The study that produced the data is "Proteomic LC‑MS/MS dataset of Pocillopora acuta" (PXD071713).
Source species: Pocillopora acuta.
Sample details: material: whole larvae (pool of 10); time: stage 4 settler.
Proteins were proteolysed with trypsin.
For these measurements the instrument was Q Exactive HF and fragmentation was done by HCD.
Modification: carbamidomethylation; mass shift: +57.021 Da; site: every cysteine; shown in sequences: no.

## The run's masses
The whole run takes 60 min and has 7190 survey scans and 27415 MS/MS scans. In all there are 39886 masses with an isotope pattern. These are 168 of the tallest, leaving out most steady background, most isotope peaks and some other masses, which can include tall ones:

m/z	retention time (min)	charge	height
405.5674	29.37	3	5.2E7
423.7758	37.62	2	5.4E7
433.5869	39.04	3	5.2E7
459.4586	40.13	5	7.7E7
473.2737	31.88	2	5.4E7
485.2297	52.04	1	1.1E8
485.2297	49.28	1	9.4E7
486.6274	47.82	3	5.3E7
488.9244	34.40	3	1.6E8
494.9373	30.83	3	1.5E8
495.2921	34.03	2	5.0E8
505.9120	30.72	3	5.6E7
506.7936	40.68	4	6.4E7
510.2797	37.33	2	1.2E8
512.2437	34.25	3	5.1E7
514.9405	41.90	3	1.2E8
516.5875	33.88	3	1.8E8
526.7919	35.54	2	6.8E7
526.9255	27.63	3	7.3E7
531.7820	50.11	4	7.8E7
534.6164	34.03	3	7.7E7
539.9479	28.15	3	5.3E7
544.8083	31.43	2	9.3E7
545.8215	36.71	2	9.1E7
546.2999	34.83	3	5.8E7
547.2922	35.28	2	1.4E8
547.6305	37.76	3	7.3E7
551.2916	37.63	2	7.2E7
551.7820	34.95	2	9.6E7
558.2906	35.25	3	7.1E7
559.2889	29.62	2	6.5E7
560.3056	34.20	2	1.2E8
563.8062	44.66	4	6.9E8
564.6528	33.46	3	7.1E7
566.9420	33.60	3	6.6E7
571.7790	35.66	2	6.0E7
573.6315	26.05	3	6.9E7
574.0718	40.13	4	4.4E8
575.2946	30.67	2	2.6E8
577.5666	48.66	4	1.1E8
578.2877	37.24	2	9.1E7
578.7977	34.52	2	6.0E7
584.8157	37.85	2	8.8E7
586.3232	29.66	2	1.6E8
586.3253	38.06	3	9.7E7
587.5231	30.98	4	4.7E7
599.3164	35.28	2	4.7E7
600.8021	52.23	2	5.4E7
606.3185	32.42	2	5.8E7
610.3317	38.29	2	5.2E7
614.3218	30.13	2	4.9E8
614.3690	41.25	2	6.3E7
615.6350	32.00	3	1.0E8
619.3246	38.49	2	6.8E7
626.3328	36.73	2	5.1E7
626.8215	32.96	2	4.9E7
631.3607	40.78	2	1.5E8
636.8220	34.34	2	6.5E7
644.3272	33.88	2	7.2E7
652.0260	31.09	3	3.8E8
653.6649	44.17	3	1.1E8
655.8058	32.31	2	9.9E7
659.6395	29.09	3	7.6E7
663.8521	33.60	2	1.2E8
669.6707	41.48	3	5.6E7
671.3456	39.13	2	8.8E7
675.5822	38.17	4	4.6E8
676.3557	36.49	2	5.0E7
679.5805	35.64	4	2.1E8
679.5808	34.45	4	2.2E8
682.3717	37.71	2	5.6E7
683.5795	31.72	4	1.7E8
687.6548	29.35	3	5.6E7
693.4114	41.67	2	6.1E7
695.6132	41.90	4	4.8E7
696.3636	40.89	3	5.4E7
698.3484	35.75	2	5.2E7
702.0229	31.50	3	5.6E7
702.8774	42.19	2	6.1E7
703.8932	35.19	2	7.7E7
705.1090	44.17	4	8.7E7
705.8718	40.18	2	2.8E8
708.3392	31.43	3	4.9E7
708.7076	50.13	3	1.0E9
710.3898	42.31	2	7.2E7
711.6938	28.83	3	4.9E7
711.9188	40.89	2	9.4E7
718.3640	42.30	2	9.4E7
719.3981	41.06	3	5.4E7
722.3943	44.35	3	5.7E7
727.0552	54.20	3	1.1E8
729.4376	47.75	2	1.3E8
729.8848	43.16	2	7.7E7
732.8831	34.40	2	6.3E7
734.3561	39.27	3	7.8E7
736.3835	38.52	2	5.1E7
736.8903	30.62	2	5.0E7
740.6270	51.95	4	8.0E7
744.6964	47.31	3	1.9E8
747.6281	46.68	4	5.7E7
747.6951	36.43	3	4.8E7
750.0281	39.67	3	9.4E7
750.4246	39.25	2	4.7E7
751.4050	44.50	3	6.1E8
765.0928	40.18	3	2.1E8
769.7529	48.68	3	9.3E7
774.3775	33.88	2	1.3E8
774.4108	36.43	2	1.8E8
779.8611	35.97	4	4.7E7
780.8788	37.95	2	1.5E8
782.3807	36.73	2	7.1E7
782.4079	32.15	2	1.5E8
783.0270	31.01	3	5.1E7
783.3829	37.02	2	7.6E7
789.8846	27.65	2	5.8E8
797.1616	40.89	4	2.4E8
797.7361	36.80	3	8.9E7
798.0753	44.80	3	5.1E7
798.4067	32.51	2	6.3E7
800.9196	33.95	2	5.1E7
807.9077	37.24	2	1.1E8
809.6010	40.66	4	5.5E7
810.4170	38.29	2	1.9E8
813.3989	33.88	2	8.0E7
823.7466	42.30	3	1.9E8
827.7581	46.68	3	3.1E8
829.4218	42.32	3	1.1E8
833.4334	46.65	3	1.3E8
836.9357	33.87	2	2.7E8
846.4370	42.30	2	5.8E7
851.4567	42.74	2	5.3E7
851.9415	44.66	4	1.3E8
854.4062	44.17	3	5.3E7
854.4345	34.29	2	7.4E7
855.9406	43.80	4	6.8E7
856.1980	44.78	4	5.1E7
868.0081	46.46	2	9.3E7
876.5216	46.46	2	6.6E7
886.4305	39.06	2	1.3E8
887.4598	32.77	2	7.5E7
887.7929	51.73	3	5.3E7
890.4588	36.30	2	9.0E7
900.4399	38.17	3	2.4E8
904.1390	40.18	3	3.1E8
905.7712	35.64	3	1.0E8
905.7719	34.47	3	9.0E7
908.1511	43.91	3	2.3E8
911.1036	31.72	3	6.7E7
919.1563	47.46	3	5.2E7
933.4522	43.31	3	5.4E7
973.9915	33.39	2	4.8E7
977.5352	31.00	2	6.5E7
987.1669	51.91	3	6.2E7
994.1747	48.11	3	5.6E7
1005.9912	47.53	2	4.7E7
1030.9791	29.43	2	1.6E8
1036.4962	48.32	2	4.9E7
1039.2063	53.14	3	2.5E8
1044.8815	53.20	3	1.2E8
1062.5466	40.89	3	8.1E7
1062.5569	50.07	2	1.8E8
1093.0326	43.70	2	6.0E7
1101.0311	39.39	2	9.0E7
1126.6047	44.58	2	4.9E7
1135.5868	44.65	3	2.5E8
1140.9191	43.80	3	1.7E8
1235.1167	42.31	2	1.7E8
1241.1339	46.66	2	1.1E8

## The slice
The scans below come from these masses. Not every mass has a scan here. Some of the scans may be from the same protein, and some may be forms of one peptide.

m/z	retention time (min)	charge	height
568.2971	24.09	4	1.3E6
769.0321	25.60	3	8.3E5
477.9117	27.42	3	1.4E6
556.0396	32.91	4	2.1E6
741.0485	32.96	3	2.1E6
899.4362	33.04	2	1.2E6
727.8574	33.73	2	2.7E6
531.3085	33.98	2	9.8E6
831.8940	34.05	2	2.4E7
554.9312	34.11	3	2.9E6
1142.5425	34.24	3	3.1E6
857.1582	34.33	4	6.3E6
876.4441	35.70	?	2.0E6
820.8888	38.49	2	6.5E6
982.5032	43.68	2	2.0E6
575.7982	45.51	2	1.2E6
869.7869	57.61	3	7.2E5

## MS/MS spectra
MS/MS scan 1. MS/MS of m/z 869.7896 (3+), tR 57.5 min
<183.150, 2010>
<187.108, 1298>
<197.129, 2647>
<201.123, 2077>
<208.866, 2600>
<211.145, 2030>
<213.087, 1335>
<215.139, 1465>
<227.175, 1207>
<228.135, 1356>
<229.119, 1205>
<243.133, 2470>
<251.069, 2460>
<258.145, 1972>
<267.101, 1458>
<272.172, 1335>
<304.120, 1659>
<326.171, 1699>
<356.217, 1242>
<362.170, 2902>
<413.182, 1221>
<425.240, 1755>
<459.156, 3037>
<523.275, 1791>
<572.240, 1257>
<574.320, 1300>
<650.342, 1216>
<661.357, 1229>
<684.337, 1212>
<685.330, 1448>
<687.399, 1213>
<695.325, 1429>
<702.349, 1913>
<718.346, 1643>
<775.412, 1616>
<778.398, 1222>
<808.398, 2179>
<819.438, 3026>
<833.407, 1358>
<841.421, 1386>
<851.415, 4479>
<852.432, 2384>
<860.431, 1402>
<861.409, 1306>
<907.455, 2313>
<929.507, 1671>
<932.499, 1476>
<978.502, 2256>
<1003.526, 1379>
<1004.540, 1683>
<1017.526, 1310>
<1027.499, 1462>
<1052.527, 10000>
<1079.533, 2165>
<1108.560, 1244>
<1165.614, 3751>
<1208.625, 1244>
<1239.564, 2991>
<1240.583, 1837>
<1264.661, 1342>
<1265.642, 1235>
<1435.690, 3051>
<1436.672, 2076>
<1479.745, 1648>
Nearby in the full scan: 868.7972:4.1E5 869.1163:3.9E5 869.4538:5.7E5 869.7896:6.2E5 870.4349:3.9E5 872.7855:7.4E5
ID: VFDVLLLELEPVCTAEQEFVQK at M+1, 90%
Source protein: Nucleoside diphosphate-linked moiety X motif 6 (pdam_00005051, A0A3M6T6G3, Pocillopora damicornis)
Peak labels: {"1435.69": "y12", "1239.56": "y10", "362.17": "b3", "907.46": "y7", "978.50": "y8", "1079.53": "y9", "258.15": "y2-17", "718.35": "y12^2", "574.32": "b5", "778.40": "y6", "650.34": "y5", "687.40": "b6"}

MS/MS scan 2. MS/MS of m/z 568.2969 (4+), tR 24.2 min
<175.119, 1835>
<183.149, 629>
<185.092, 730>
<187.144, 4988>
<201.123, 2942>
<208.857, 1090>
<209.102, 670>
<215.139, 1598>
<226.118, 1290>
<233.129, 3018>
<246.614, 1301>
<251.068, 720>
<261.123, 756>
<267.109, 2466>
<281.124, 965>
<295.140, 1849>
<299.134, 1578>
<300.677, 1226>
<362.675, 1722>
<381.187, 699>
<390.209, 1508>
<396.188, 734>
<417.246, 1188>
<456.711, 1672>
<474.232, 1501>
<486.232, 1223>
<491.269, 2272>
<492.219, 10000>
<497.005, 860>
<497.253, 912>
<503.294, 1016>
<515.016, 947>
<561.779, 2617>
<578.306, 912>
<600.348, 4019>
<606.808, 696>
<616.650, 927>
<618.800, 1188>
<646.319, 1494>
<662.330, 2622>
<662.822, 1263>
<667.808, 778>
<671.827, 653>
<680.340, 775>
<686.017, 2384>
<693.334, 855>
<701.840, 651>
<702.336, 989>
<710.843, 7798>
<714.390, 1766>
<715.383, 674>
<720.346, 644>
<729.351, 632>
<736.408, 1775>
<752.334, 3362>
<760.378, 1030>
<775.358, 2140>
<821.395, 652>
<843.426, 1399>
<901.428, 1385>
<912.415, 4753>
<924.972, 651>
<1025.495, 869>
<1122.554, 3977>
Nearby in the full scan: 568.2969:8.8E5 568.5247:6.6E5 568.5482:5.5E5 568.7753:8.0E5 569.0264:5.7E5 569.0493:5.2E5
ID: TLAHFRPYEPSKENPLNTR, 99%
Source protein: EF-hand domain-containing protein (pdam_00007803, A0A3M6V4K5, Pocillopora damicornis)
Peak labels: {"187.14": "a2", "600.35": "y5", "662.33": "y16^3", "686.02": "y17^3", "175.12": "y1", "714.39": "y6", "215.14": "b2", "390.21": "y3", "843.43": "y7", "300.68": "y5^2", "503.29": "y4", "616.65": "y15^3", "497.25": "y16^4 isotope", "578.31": "y10^2", "497.01": "y16^4", "606.81": "b10^2"}

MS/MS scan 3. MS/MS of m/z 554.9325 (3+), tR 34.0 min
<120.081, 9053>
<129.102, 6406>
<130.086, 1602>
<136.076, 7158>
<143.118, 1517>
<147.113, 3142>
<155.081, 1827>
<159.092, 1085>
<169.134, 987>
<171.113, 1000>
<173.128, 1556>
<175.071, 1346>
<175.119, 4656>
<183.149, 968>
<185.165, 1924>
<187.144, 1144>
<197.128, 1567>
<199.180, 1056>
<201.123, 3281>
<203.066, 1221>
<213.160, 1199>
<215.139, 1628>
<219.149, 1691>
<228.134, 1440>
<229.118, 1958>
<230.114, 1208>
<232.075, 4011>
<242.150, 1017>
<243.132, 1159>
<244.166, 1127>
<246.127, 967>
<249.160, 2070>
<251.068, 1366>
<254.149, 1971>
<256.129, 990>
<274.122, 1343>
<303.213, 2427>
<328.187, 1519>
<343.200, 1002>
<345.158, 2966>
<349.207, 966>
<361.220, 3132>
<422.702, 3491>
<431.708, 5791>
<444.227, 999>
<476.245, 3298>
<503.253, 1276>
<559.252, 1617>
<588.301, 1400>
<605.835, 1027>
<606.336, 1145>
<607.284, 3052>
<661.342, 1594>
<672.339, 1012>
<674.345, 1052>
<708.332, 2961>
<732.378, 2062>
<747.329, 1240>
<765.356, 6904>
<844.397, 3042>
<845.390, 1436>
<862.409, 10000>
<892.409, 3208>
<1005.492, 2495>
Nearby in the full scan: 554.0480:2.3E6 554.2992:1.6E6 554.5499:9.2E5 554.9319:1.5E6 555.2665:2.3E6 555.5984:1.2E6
ID: ACLVDLEPGTMDSVR, 99%
Source protein: Tubulin beta chain (PMEA_00001030, A0AAU9VKQ1, Pocillopora meandrina)
Peak labels: {"862.41": "y8", "765.36": "y7", "431.71": "y8^2", "175.12": "y1", "232.08": "b2", "422.70": "y8-18^2", "476.25": "y4", "361.22": "y3", "607.28": "y5", "844.40": "y8-18", "345.16": "b3", "708.33": "y6", "559.25": "b5", "328.19": "internal LVD", "845.39": "y8-17", "230.11": "y4-17^2", "672.34": "b6", "444.23": "b4", "256.13": "internal PGT"}

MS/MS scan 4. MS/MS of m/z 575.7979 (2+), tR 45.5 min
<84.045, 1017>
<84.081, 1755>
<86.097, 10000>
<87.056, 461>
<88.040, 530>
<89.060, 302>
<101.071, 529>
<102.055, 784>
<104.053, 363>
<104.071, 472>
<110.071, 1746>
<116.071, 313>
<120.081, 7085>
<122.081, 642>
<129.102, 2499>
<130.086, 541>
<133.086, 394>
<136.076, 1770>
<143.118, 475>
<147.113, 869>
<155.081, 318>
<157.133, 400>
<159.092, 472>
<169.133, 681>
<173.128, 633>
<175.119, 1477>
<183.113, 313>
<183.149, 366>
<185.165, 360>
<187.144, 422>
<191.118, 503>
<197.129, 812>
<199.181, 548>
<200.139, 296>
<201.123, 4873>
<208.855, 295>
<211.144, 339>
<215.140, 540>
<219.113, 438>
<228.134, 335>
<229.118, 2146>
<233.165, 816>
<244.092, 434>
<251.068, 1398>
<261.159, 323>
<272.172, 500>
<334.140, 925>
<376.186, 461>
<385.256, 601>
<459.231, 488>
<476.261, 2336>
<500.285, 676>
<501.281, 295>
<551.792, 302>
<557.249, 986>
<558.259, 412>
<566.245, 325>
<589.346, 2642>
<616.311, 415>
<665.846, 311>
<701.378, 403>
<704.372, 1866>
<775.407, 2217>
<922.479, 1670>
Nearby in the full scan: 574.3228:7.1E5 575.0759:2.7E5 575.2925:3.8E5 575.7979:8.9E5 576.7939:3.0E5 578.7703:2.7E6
ID: DLFADLPGFR, 99%
Source protein: RRM domain-containing protein (pdam_00014492, A0A3M6U044, Pocillopora damicornis)
Peak labels: {"86.10": "immonium L/I", "120.08": "immonium F", "201.12": "a2", "589.35": "y5", "476.26": "y4", "775.41": "y7", "229.12": "b2", "704.37": "y6", "922.48": "y8", "175.12": "y1", "334.14": "internal FAD", "233.17": "internal LF-28", "88.04": "a1", "191.12": "internal FA-28", "459.23": "y4-17", "376.19": "b3", "219.11": "internal FA", "183.15": "internal LP-28", "211.14": "internal LP", "261.16": "internal LF", "155.08": "internal PG"}

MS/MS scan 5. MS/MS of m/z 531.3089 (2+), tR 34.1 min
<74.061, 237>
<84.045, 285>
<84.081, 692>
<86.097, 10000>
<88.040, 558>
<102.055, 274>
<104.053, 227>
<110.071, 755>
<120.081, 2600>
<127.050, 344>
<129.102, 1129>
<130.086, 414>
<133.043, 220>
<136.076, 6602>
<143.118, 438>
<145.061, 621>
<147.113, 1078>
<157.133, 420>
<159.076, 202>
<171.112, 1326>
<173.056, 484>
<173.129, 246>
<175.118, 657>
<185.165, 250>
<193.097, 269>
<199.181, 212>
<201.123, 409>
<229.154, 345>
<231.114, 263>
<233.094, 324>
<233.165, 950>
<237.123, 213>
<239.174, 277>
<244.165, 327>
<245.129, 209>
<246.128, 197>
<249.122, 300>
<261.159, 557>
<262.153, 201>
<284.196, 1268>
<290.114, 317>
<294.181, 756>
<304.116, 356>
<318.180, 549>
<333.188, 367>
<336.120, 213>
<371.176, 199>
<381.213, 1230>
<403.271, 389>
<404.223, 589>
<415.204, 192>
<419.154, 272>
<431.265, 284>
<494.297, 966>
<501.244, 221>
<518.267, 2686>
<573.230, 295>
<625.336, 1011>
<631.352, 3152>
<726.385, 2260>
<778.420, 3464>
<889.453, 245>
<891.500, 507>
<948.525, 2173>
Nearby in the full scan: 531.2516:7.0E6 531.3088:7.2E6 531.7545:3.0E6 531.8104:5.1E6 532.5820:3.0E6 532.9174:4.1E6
ID: IGLFINAASR, 99%
Source protein: Cytochrome b-c1 complex subunit 2, mitochondrial (pdam_00005401, A0A3M6U3S5, Pocillopora damicornis)
Peak labels: {"86.10": "immonium L/I", "778.42": "y7", "631.35": "y6", "518.27": "y5", "120.08": "immonium F", "948.53": "y9", "171.11": "b2", "284.20": "b3", "233.17": "internal LF-28", "175.12": "y1", "404.22": "y4", "261.16": "internal LF", "318.18": "internal GLF", "891.50": "y8", "143.12": "a2", "403.27": "a4", "333.19": "y3", "431.27": "b4", "501.24": "y5-17", "159.08": "internal AS", "262.15": "y2"}
Likely interfering peptide: DGYTMLSFK (2+, m/z 531.25): y1 147.11, b2 173.06, y2 294.18, b3 336.12, y3 381.21, y4 494.30, y5 625.34, y6 726.39, y7 889.45

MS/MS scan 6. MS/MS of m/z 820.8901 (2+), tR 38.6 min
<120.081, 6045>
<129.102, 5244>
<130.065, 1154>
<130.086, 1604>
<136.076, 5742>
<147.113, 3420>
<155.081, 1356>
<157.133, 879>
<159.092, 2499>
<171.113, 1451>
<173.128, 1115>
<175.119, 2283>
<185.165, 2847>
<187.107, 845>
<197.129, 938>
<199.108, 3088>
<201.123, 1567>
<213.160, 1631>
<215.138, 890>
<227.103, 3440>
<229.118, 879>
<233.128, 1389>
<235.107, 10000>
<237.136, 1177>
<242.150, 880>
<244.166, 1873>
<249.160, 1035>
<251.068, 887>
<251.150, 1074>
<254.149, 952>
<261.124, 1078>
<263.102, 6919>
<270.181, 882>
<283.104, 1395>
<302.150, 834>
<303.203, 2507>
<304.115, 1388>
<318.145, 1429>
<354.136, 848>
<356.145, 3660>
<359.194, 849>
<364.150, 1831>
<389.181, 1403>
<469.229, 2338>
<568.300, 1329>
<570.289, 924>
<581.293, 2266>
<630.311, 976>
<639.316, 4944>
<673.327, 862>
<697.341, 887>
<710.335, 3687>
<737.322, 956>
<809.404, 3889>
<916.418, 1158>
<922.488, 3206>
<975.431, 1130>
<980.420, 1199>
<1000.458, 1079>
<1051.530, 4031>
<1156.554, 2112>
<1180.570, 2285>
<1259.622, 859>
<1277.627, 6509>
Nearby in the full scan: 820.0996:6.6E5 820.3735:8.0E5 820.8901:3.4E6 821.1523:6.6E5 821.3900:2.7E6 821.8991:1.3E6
ID: DFTPEELVEYDGVK, 99%
Source protein: Cytochrome b5 heme-binding domain-containing protein (pdam_00021537, A0A3M6V3E2, Pocillopora damicornis)
Peak labels: {"235.11": "a2", "263.10": "b2", "1277.63": "y11", "120.08": "immonium F", "136.08": "immonium Y", "129.10": "y1-18", "639.32": "y11^2", "1051.53": "y9", "809.40": "y7", "710.34": "y6", "356.15": "internal PEE", "227.10": "internal PE", "147.11": "y1", "922.49": "y8", "199.11": "internal TP", "185.17": "internal LV-28", "303.20": "y3", "469.23": "internal PEEL", "1180.57": "y10", "581.29": "y5", "364.15": "b3", "213.16": "internal LV", "130.09": "y1-17", "201.12": "internal VE-28", "171.11": "internal TP-28", "568.30": "internal PEELV", "630.31": "y11-18^2", "697.34": "internal PEELVE", "229.12": "internal VE", "1259.62": "y11-18"}

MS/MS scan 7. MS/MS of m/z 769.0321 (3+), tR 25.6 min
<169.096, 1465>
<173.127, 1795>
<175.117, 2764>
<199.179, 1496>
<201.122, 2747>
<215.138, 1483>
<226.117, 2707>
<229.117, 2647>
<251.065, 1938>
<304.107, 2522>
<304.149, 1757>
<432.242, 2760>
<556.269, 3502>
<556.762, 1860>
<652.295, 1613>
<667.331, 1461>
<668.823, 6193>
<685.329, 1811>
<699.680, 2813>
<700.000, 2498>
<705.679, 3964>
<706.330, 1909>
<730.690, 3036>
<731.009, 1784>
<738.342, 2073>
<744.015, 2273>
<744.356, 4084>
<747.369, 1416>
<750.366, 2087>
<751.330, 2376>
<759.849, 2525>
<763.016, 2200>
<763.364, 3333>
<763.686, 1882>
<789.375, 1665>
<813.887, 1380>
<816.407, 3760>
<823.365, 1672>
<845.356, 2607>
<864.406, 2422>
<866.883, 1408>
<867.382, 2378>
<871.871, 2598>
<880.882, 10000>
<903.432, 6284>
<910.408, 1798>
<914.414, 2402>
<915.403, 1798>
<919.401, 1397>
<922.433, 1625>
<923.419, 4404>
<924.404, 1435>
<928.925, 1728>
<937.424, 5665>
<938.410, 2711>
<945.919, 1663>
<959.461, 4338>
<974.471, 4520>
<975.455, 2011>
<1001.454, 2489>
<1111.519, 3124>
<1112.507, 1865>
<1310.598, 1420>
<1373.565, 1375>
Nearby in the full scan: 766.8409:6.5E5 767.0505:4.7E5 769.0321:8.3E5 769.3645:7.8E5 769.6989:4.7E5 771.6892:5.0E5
ID: no confident match

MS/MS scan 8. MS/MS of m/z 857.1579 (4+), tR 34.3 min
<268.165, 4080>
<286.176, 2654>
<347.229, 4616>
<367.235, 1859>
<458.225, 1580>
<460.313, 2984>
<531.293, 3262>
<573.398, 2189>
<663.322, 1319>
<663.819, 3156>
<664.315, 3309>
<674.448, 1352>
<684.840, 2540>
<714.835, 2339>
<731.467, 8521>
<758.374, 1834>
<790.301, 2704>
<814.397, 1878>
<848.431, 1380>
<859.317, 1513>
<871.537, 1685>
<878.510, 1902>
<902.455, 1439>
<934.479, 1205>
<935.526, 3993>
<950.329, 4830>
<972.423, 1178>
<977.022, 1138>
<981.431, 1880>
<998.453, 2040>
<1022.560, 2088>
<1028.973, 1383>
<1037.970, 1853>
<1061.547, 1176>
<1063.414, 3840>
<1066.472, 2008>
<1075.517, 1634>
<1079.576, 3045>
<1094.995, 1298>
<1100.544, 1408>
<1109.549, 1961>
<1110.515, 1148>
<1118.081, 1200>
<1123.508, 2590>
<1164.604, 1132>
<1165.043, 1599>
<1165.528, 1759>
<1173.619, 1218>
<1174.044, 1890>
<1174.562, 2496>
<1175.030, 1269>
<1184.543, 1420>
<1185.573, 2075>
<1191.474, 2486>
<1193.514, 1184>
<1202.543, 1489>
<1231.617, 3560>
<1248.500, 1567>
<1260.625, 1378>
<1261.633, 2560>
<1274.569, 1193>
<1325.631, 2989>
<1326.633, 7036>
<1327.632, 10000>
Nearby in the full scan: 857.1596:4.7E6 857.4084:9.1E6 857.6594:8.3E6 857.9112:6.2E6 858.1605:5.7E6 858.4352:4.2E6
ID: KEAEGCDCLQGFQLTHSLGGGTGSGM(+15.99)GTLLISK, 99%
Source protein: Tubulin beta chain (PMEA_00001030, A0AAU9VKQ1, Pocillopora meandrina)
Peak labels: {"731.47": "y7", "950.33": "b8", "347.23": "y3", "935.53": "y9", "1063.41": "b9", "531.29": "y11-18^2", "1079.58": "y11", "460.31": "y4", "790.30": "b7", "1123.51": "b21^2", "1191.47": "b10", "573.40": "y5", "1022.56": "y10", "1066.47": "b19^2", "1109.55": "y23-17^2", "878.51": "y8", "1174.04": "b22^2", "981.43": "b17^2", "1037.97": "b18^2", "1165.53": "b22-17^2", "1165.04": "b22-18^2", "458.23": "b4", "1248.50": "b11", "1202.54": "b23^2", "1028.97": "b18-18^2", "674.45": "y6", "1095.00": "b20^2", "1118.08": "y23^2", "1274.57": "b25^2", "1193.51": "b23-18^2", "972.42": "b17-18^2", "1061.55": "y11-18"}

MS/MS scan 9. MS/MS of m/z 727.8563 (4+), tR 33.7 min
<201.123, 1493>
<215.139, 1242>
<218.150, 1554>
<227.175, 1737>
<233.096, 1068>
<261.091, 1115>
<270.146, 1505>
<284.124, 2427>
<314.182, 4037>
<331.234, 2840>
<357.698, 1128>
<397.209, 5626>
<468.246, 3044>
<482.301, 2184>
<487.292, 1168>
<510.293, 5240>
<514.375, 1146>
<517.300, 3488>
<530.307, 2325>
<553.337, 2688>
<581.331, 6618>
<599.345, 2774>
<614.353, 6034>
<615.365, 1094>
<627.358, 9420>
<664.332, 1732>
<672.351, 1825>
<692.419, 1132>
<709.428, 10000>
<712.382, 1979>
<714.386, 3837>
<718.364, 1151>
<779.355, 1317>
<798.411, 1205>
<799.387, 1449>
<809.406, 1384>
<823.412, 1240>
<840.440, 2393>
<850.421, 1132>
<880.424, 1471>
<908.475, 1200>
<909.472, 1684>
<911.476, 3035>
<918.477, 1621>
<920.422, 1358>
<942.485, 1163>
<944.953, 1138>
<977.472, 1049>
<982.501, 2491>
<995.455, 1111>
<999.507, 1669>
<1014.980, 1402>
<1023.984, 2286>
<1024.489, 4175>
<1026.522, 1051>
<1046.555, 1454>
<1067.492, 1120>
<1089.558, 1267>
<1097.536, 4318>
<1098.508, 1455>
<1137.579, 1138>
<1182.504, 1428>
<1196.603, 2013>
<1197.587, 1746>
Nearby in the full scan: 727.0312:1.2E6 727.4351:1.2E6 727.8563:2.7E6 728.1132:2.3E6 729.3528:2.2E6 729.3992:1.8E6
ID: SSILLHEEDIEELHNETGFSPNQIR at M+1, 90%
Source protein: EF-hand domain-containing protein (pdam_00007803, A0A3M6V4K5, Pocillopora damicornis)
Peak labels: {"627.36": "y5", "1097.54": "b19^2", "1024.49": "b9", "314.18": "y5^2", "714.39": "y6", "530.31": "y4", "1023.98": "b18^2", "909.47": "b8", "918.48": "y8", "270.15": "b3-18", "880.42": "b15^2", "1014.98": "b18-18^2", "823.41": "b14^2", "944.95": "b16^2", "1137.58": "b10", "357.70": "y6^2", "995.46": "b17^2"}

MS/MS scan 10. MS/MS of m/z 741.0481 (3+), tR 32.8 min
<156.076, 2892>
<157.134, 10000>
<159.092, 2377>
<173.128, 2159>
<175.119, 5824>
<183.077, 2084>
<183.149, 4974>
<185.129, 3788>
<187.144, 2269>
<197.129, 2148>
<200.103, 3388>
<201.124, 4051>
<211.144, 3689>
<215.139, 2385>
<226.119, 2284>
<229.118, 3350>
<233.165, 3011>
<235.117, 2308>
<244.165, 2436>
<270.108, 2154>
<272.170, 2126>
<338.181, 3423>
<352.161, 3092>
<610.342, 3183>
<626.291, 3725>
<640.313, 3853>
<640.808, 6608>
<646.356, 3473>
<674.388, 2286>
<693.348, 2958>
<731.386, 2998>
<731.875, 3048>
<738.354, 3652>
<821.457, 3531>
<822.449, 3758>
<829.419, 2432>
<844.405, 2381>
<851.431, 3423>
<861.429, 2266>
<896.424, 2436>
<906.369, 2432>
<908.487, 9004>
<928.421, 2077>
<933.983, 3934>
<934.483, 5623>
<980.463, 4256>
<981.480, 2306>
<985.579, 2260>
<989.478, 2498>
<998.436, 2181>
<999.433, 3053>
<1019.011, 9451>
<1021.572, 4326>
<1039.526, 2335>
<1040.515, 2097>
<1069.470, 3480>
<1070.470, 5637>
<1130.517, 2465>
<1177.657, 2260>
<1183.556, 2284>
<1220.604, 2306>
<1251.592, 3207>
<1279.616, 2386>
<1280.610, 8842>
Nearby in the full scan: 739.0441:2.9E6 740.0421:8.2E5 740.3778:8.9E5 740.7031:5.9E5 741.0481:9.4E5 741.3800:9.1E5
ID: AISDADLDKDGVISFEELKR, 90%
Source protein: EF-hand domain-containing protein (pdam_00007803, A0A3M6V4K5, Pocillopora damicornis)
Peak labels: {"157.13": "a2", "1019.01": "y18^2", "908.49": "y7", "175.12": "y1", "1021.57": "y8", "185.13": "b2", "821.46": "y6", "244.17": "a3", "674.39": "y5", "1183.56": "b12-17", "1177.66": "y10"}

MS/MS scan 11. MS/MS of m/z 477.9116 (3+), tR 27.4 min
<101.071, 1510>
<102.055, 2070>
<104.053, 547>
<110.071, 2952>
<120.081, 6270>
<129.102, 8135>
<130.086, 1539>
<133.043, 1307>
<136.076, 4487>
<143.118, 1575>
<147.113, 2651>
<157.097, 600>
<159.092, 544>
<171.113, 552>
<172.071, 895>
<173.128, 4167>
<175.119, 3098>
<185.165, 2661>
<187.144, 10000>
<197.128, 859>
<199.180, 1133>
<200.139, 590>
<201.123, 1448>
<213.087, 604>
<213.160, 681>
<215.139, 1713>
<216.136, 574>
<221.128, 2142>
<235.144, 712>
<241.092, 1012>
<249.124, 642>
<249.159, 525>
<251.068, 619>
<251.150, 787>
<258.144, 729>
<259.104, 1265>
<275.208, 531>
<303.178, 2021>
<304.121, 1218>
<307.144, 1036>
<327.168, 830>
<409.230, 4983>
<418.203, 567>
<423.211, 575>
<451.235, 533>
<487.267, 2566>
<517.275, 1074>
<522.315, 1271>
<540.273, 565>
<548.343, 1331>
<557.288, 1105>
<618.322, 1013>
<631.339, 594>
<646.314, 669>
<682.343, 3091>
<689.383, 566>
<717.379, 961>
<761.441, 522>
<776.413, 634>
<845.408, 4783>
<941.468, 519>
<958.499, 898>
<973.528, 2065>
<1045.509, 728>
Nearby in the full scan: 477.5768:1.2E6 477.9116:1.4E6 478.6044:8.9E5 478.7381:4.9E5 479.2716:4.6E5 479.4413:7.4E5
ID: TLGNSLYCLPHR at M+1, 98%
Source protein: Cytochrome b-c1 complex subunit 2, mitochondrial (pdam_00005401, A0A3M6U3S5, Pocillopora damicornis)
Peak labels: {"187.14": "a2", "409.23": "y3", "845.41": "y6", "136.08": "immonium Y", "175.12": "y1", "682.34": "y5", "110.07": "immonium H", "215.14": "b2", "133.04": "immonium C(cam)", "522.32": "y4", "259.10": "internal GNS", "241.09": "internal GNS-18", "958.50": "y7", "197.13": "b2-18", "423.21": "y6^2", "941.47": "y7-17"}

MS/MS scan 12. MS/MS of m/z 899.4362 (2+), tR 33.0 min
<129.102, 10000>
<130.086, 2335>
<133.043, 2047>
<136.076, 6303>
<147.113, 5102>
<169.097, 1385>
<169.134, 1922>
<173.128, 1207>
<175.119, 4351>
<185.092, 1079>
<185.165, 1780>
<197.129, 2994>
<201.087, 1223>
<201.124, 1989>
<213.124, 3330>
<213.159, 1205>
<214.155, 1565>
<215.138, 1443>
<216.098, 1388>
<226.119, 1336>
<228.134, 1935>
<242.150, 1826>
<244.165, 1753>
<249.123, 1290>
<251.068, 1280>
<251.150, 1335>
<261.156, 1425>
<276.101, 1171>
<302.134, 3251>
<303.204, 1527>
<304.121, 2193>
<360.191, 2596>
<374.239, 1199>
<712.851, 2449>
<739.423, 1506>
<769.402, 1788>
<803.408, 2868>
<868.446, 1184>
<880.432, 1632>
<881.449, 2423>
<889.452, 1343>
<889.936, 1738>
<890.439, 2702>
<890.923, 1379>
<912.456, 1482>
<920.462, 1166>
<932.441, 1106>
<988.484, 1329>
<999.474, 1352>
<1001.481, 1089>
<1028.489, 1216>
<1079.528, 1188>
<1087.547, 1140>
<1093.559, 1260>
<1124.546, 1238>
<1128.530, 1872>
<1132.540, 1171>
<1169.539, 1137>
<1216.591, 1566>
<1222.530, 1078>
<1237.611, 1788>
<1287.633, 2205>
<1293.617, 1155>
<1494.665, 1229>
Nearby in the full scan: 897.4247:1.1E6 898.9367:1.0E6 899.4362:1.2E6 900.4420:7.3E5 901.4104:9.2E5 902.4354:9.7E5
ID: RDFTPEELVEYDGVK at M+1, 75%; alternatively something unlisted, 25%
Source protein: Cytochrome b5 heme-binding domain-containing protein (pdam_00021537, A0A3M6V3E2, Pocillopora damicornis), if the peptide is right
Peak labels: {"129.10": "y1-18", "136.08": "immonium Y", "147.11": "y1", "890.44": "precursor-17^2", "130.09": "y1-17", "889.94": "precursor-18^2", "1216.59": "b10", "303.20": "y3", "988.48": "b8", "1494.67": "b12", "1087.55": "b9"}

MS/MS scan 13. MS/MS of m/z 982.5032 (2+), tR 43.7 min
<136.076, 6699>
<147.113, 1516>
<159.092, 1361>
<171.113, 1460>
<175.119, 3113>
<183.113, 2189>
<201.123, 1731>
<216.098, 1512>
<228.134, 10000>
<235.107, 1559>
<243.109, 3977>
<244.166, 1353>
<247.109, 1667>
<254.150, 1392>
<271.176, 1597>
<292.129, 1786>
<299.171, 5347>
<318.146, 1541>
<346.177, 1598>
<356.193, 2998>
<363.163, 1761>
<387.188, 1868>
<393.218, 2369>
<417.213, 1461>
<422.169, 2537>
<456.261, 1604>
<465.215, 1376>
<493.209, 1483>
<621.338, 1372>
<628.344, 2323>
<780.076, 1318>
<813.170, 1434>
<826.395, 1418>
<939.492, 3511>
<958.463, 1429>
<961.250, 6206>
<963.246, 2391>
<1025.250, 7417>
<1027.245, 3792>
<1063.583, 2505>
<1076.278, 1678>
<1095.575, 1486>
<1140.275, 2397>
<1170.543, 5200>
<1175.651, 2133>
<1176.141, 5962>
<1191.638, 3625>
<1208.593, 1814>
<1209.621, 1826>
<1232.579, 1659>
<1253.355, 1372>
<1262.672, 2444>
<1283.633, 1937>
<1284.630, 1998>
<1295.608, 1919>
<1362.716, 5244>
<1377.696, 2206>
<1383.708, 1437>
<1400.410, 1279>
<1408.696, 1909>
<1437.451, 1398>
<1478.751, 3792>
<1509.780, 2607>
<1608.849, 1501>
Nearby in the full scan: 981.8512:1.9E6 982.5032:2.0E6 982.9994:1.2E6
ID: ASIDVTDAGASELIFEGIR, 90%
Source protein: Uncharacterized protein (PMEA_00035112, A0AAU9W903, Pocillopora meandrina)
Peak labels: {"1478.75": "y14", "1191.64": "y11", "175.12": "y1", "1063.58": "y9", "1262.67": "y12", "1377.70": "y13", "387.19": "b4", "456.26": "y4-18", "271.18": "y2-17", "254.15": "b3-18", "621.34": "y5", "244.17": "a3"}

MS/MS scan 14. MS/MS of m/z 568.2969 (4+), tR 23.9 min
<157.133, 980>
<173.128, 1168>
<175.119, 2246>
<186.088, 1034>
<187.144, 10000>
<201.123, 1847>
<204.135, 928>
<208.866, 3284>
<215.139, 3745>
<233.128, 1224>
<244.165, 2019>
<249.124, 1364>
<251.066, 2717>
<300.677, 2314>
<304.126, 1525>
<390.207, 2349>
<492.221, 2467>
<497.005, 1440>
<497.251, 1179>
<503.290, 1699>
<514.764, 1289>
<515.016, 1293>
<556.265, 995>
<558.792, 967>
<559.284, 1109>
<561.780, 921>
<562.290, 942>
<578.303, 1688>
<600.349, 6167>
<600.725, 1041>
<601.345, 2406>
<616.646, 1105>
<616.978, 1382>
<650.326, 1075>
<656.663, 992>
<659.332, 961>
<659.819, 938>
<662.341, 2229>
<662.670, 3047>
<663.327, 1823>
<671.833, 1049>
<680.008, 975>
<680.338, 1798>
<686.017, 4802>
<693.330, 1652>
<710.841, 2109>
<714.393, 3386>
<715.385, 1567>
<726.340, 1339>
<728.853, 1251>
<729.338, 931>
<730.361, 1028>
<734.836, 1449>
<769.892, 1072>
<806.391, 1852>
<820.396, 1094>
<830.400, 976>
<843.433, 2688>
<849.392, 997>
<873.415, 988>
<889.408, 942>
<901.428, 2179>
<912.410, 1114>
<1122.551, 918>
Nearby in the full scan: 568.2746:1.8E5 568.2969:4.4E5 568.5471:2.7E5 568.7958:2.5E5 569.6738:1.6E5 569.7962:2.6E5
Same precursor as scan 2 and at about the same time. Recurring here: scan 2's y5^2, y6, y7, y10^2, y15^3, y16^3, y16^4 and y17^3.
ID: TLAHFRPYEPSKENPLNTR, 99%
Source protein: EF-hand domain-containing protein (pdam_00007803, A0A3M6V4K5, Pocillopora damicornis)
Peak labels: {"187.14": "a2", "600.35": "y5", "686.02": "y17^3", "215.14": "b2", "714.39": "y6", "662.67": "y16^3 isotope", "843.43": "y7", "390.21": "y3", "300.68": "y5^2", "175.12": "y1", "662.34": "y16^3", "503.29": "y4", "578.30": "y10^2", "497.01": "y16^4", "616.98": "y15^3 isotope", "515.02": "y17^4 isotope", "514.76": "y17^4", "497.25": "y16^4 isotope", "616.65": "y15^3", "650.33": "b11^2", "769.89": "b13-18^2"}

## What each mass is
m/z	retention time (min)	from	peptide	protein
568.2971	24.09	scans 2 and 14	TLAHFRPYEPSKENPLNTR	EF-hand domain-containing protein (A0A3M6V4K5)
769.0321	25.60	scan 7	unknown	-
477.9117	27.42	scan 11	TLGNSLYCLPHR at M+1	Cytochrome b-c1 complex subunit 2, mitochondrial (A0A3M6U3S5)
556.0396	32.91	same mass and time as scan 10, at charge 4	AISDADLDKDGVISFEELKR	EF-hand domain-containing protein (A0A3M6V4K5)
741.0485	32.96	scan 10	AISDADLDKDGVISFEELKR	EF-hand domain-containing protein (A0A3M6V4K5)
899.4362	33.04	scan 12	RDFTPEELVEYDGVK at M+1 (uncertain)	Cytochrome b5 heme-binding domain-containing protein (A0A3M6V3E2), if the peptide is right
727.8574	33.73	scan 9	SSILLHEEDIEELHNETGFSPNQIR at M+1	EF-hand domain-containing protein (A0A3M6V4K5)
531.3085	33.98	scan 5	IGLFINAASR	Cytochrome b-c1 complex subunit 2, mitochondrial (A0A3M6U3S5)
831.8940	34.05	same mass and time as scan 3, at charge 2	ACLVDLEPGTMDSVR	Tubulin beta chain (A0AAU9VKQ1)
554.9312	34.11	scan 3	ACLVDLEPGTMDSVR	Tubulin beta chain (A0AAU9VKQ1)
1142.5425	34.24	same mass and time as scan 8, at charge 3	KEAEGCDCLQGFQLTHSLGGGTGSGM(+15.99)GTLLISK	Tubulin beta chain (A0AAU9VKQ1)
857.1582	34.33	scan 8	KEAEGCDCLQGFQLTHSLGGGTGSGM(+15.99)GTLLISK	Tubulin beta chain (A0AAU9VKQ1)
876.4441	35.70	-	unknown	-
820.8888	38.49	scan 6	DFTPEELVEYDGVK	Cytochrome b5 heme-binding domain-containing protein (A0A3M6V3E2)
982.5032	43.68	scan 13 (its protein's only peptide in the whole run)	ASIDVTDAGASELIFEGIR	Uncharacterized protein (A0AAU9W903) (rests on one peptide)
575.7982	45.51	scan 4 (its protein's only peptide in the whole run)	DLFADLPGFR	RRM domain-containing protein (A0A3M6U044) (rests on one peptide)
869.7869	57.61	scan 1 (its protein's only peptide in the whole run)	VFDVLLLELEPVCTAEQEFVQK at M+1	Nucleoside diphosphate-linked moiety X motif 6 (A0A3M6T6G3) (rests on one peptide)

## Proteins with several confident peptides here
- Scans 2, 9, 10 and 14: 3 peptides of EF-hand domain-containing protein (pdam_00007803, A0A3M6V4K5, Pocillopora damicornis). These scans cover residues 22-46, 109-127 and 175-194 of its 211 residues.
- Scans 3 and 8: 2 peptides of Tubulin beta chain (PMEA_00001030, A0AAU9VKQ1, Pocillopora meandrina). These scans cover residues 63-77 and 122-154 of its 446 residues.
- Scans 5 and 11: 2 peptides of Cytochrome b-c1 complex subunit 2, mitochondrial (pdam_00005401, A0A3M6U3S5, Pocillopora damicornis). These scans cover residues 120-129 and 244-255 of its 488 residues.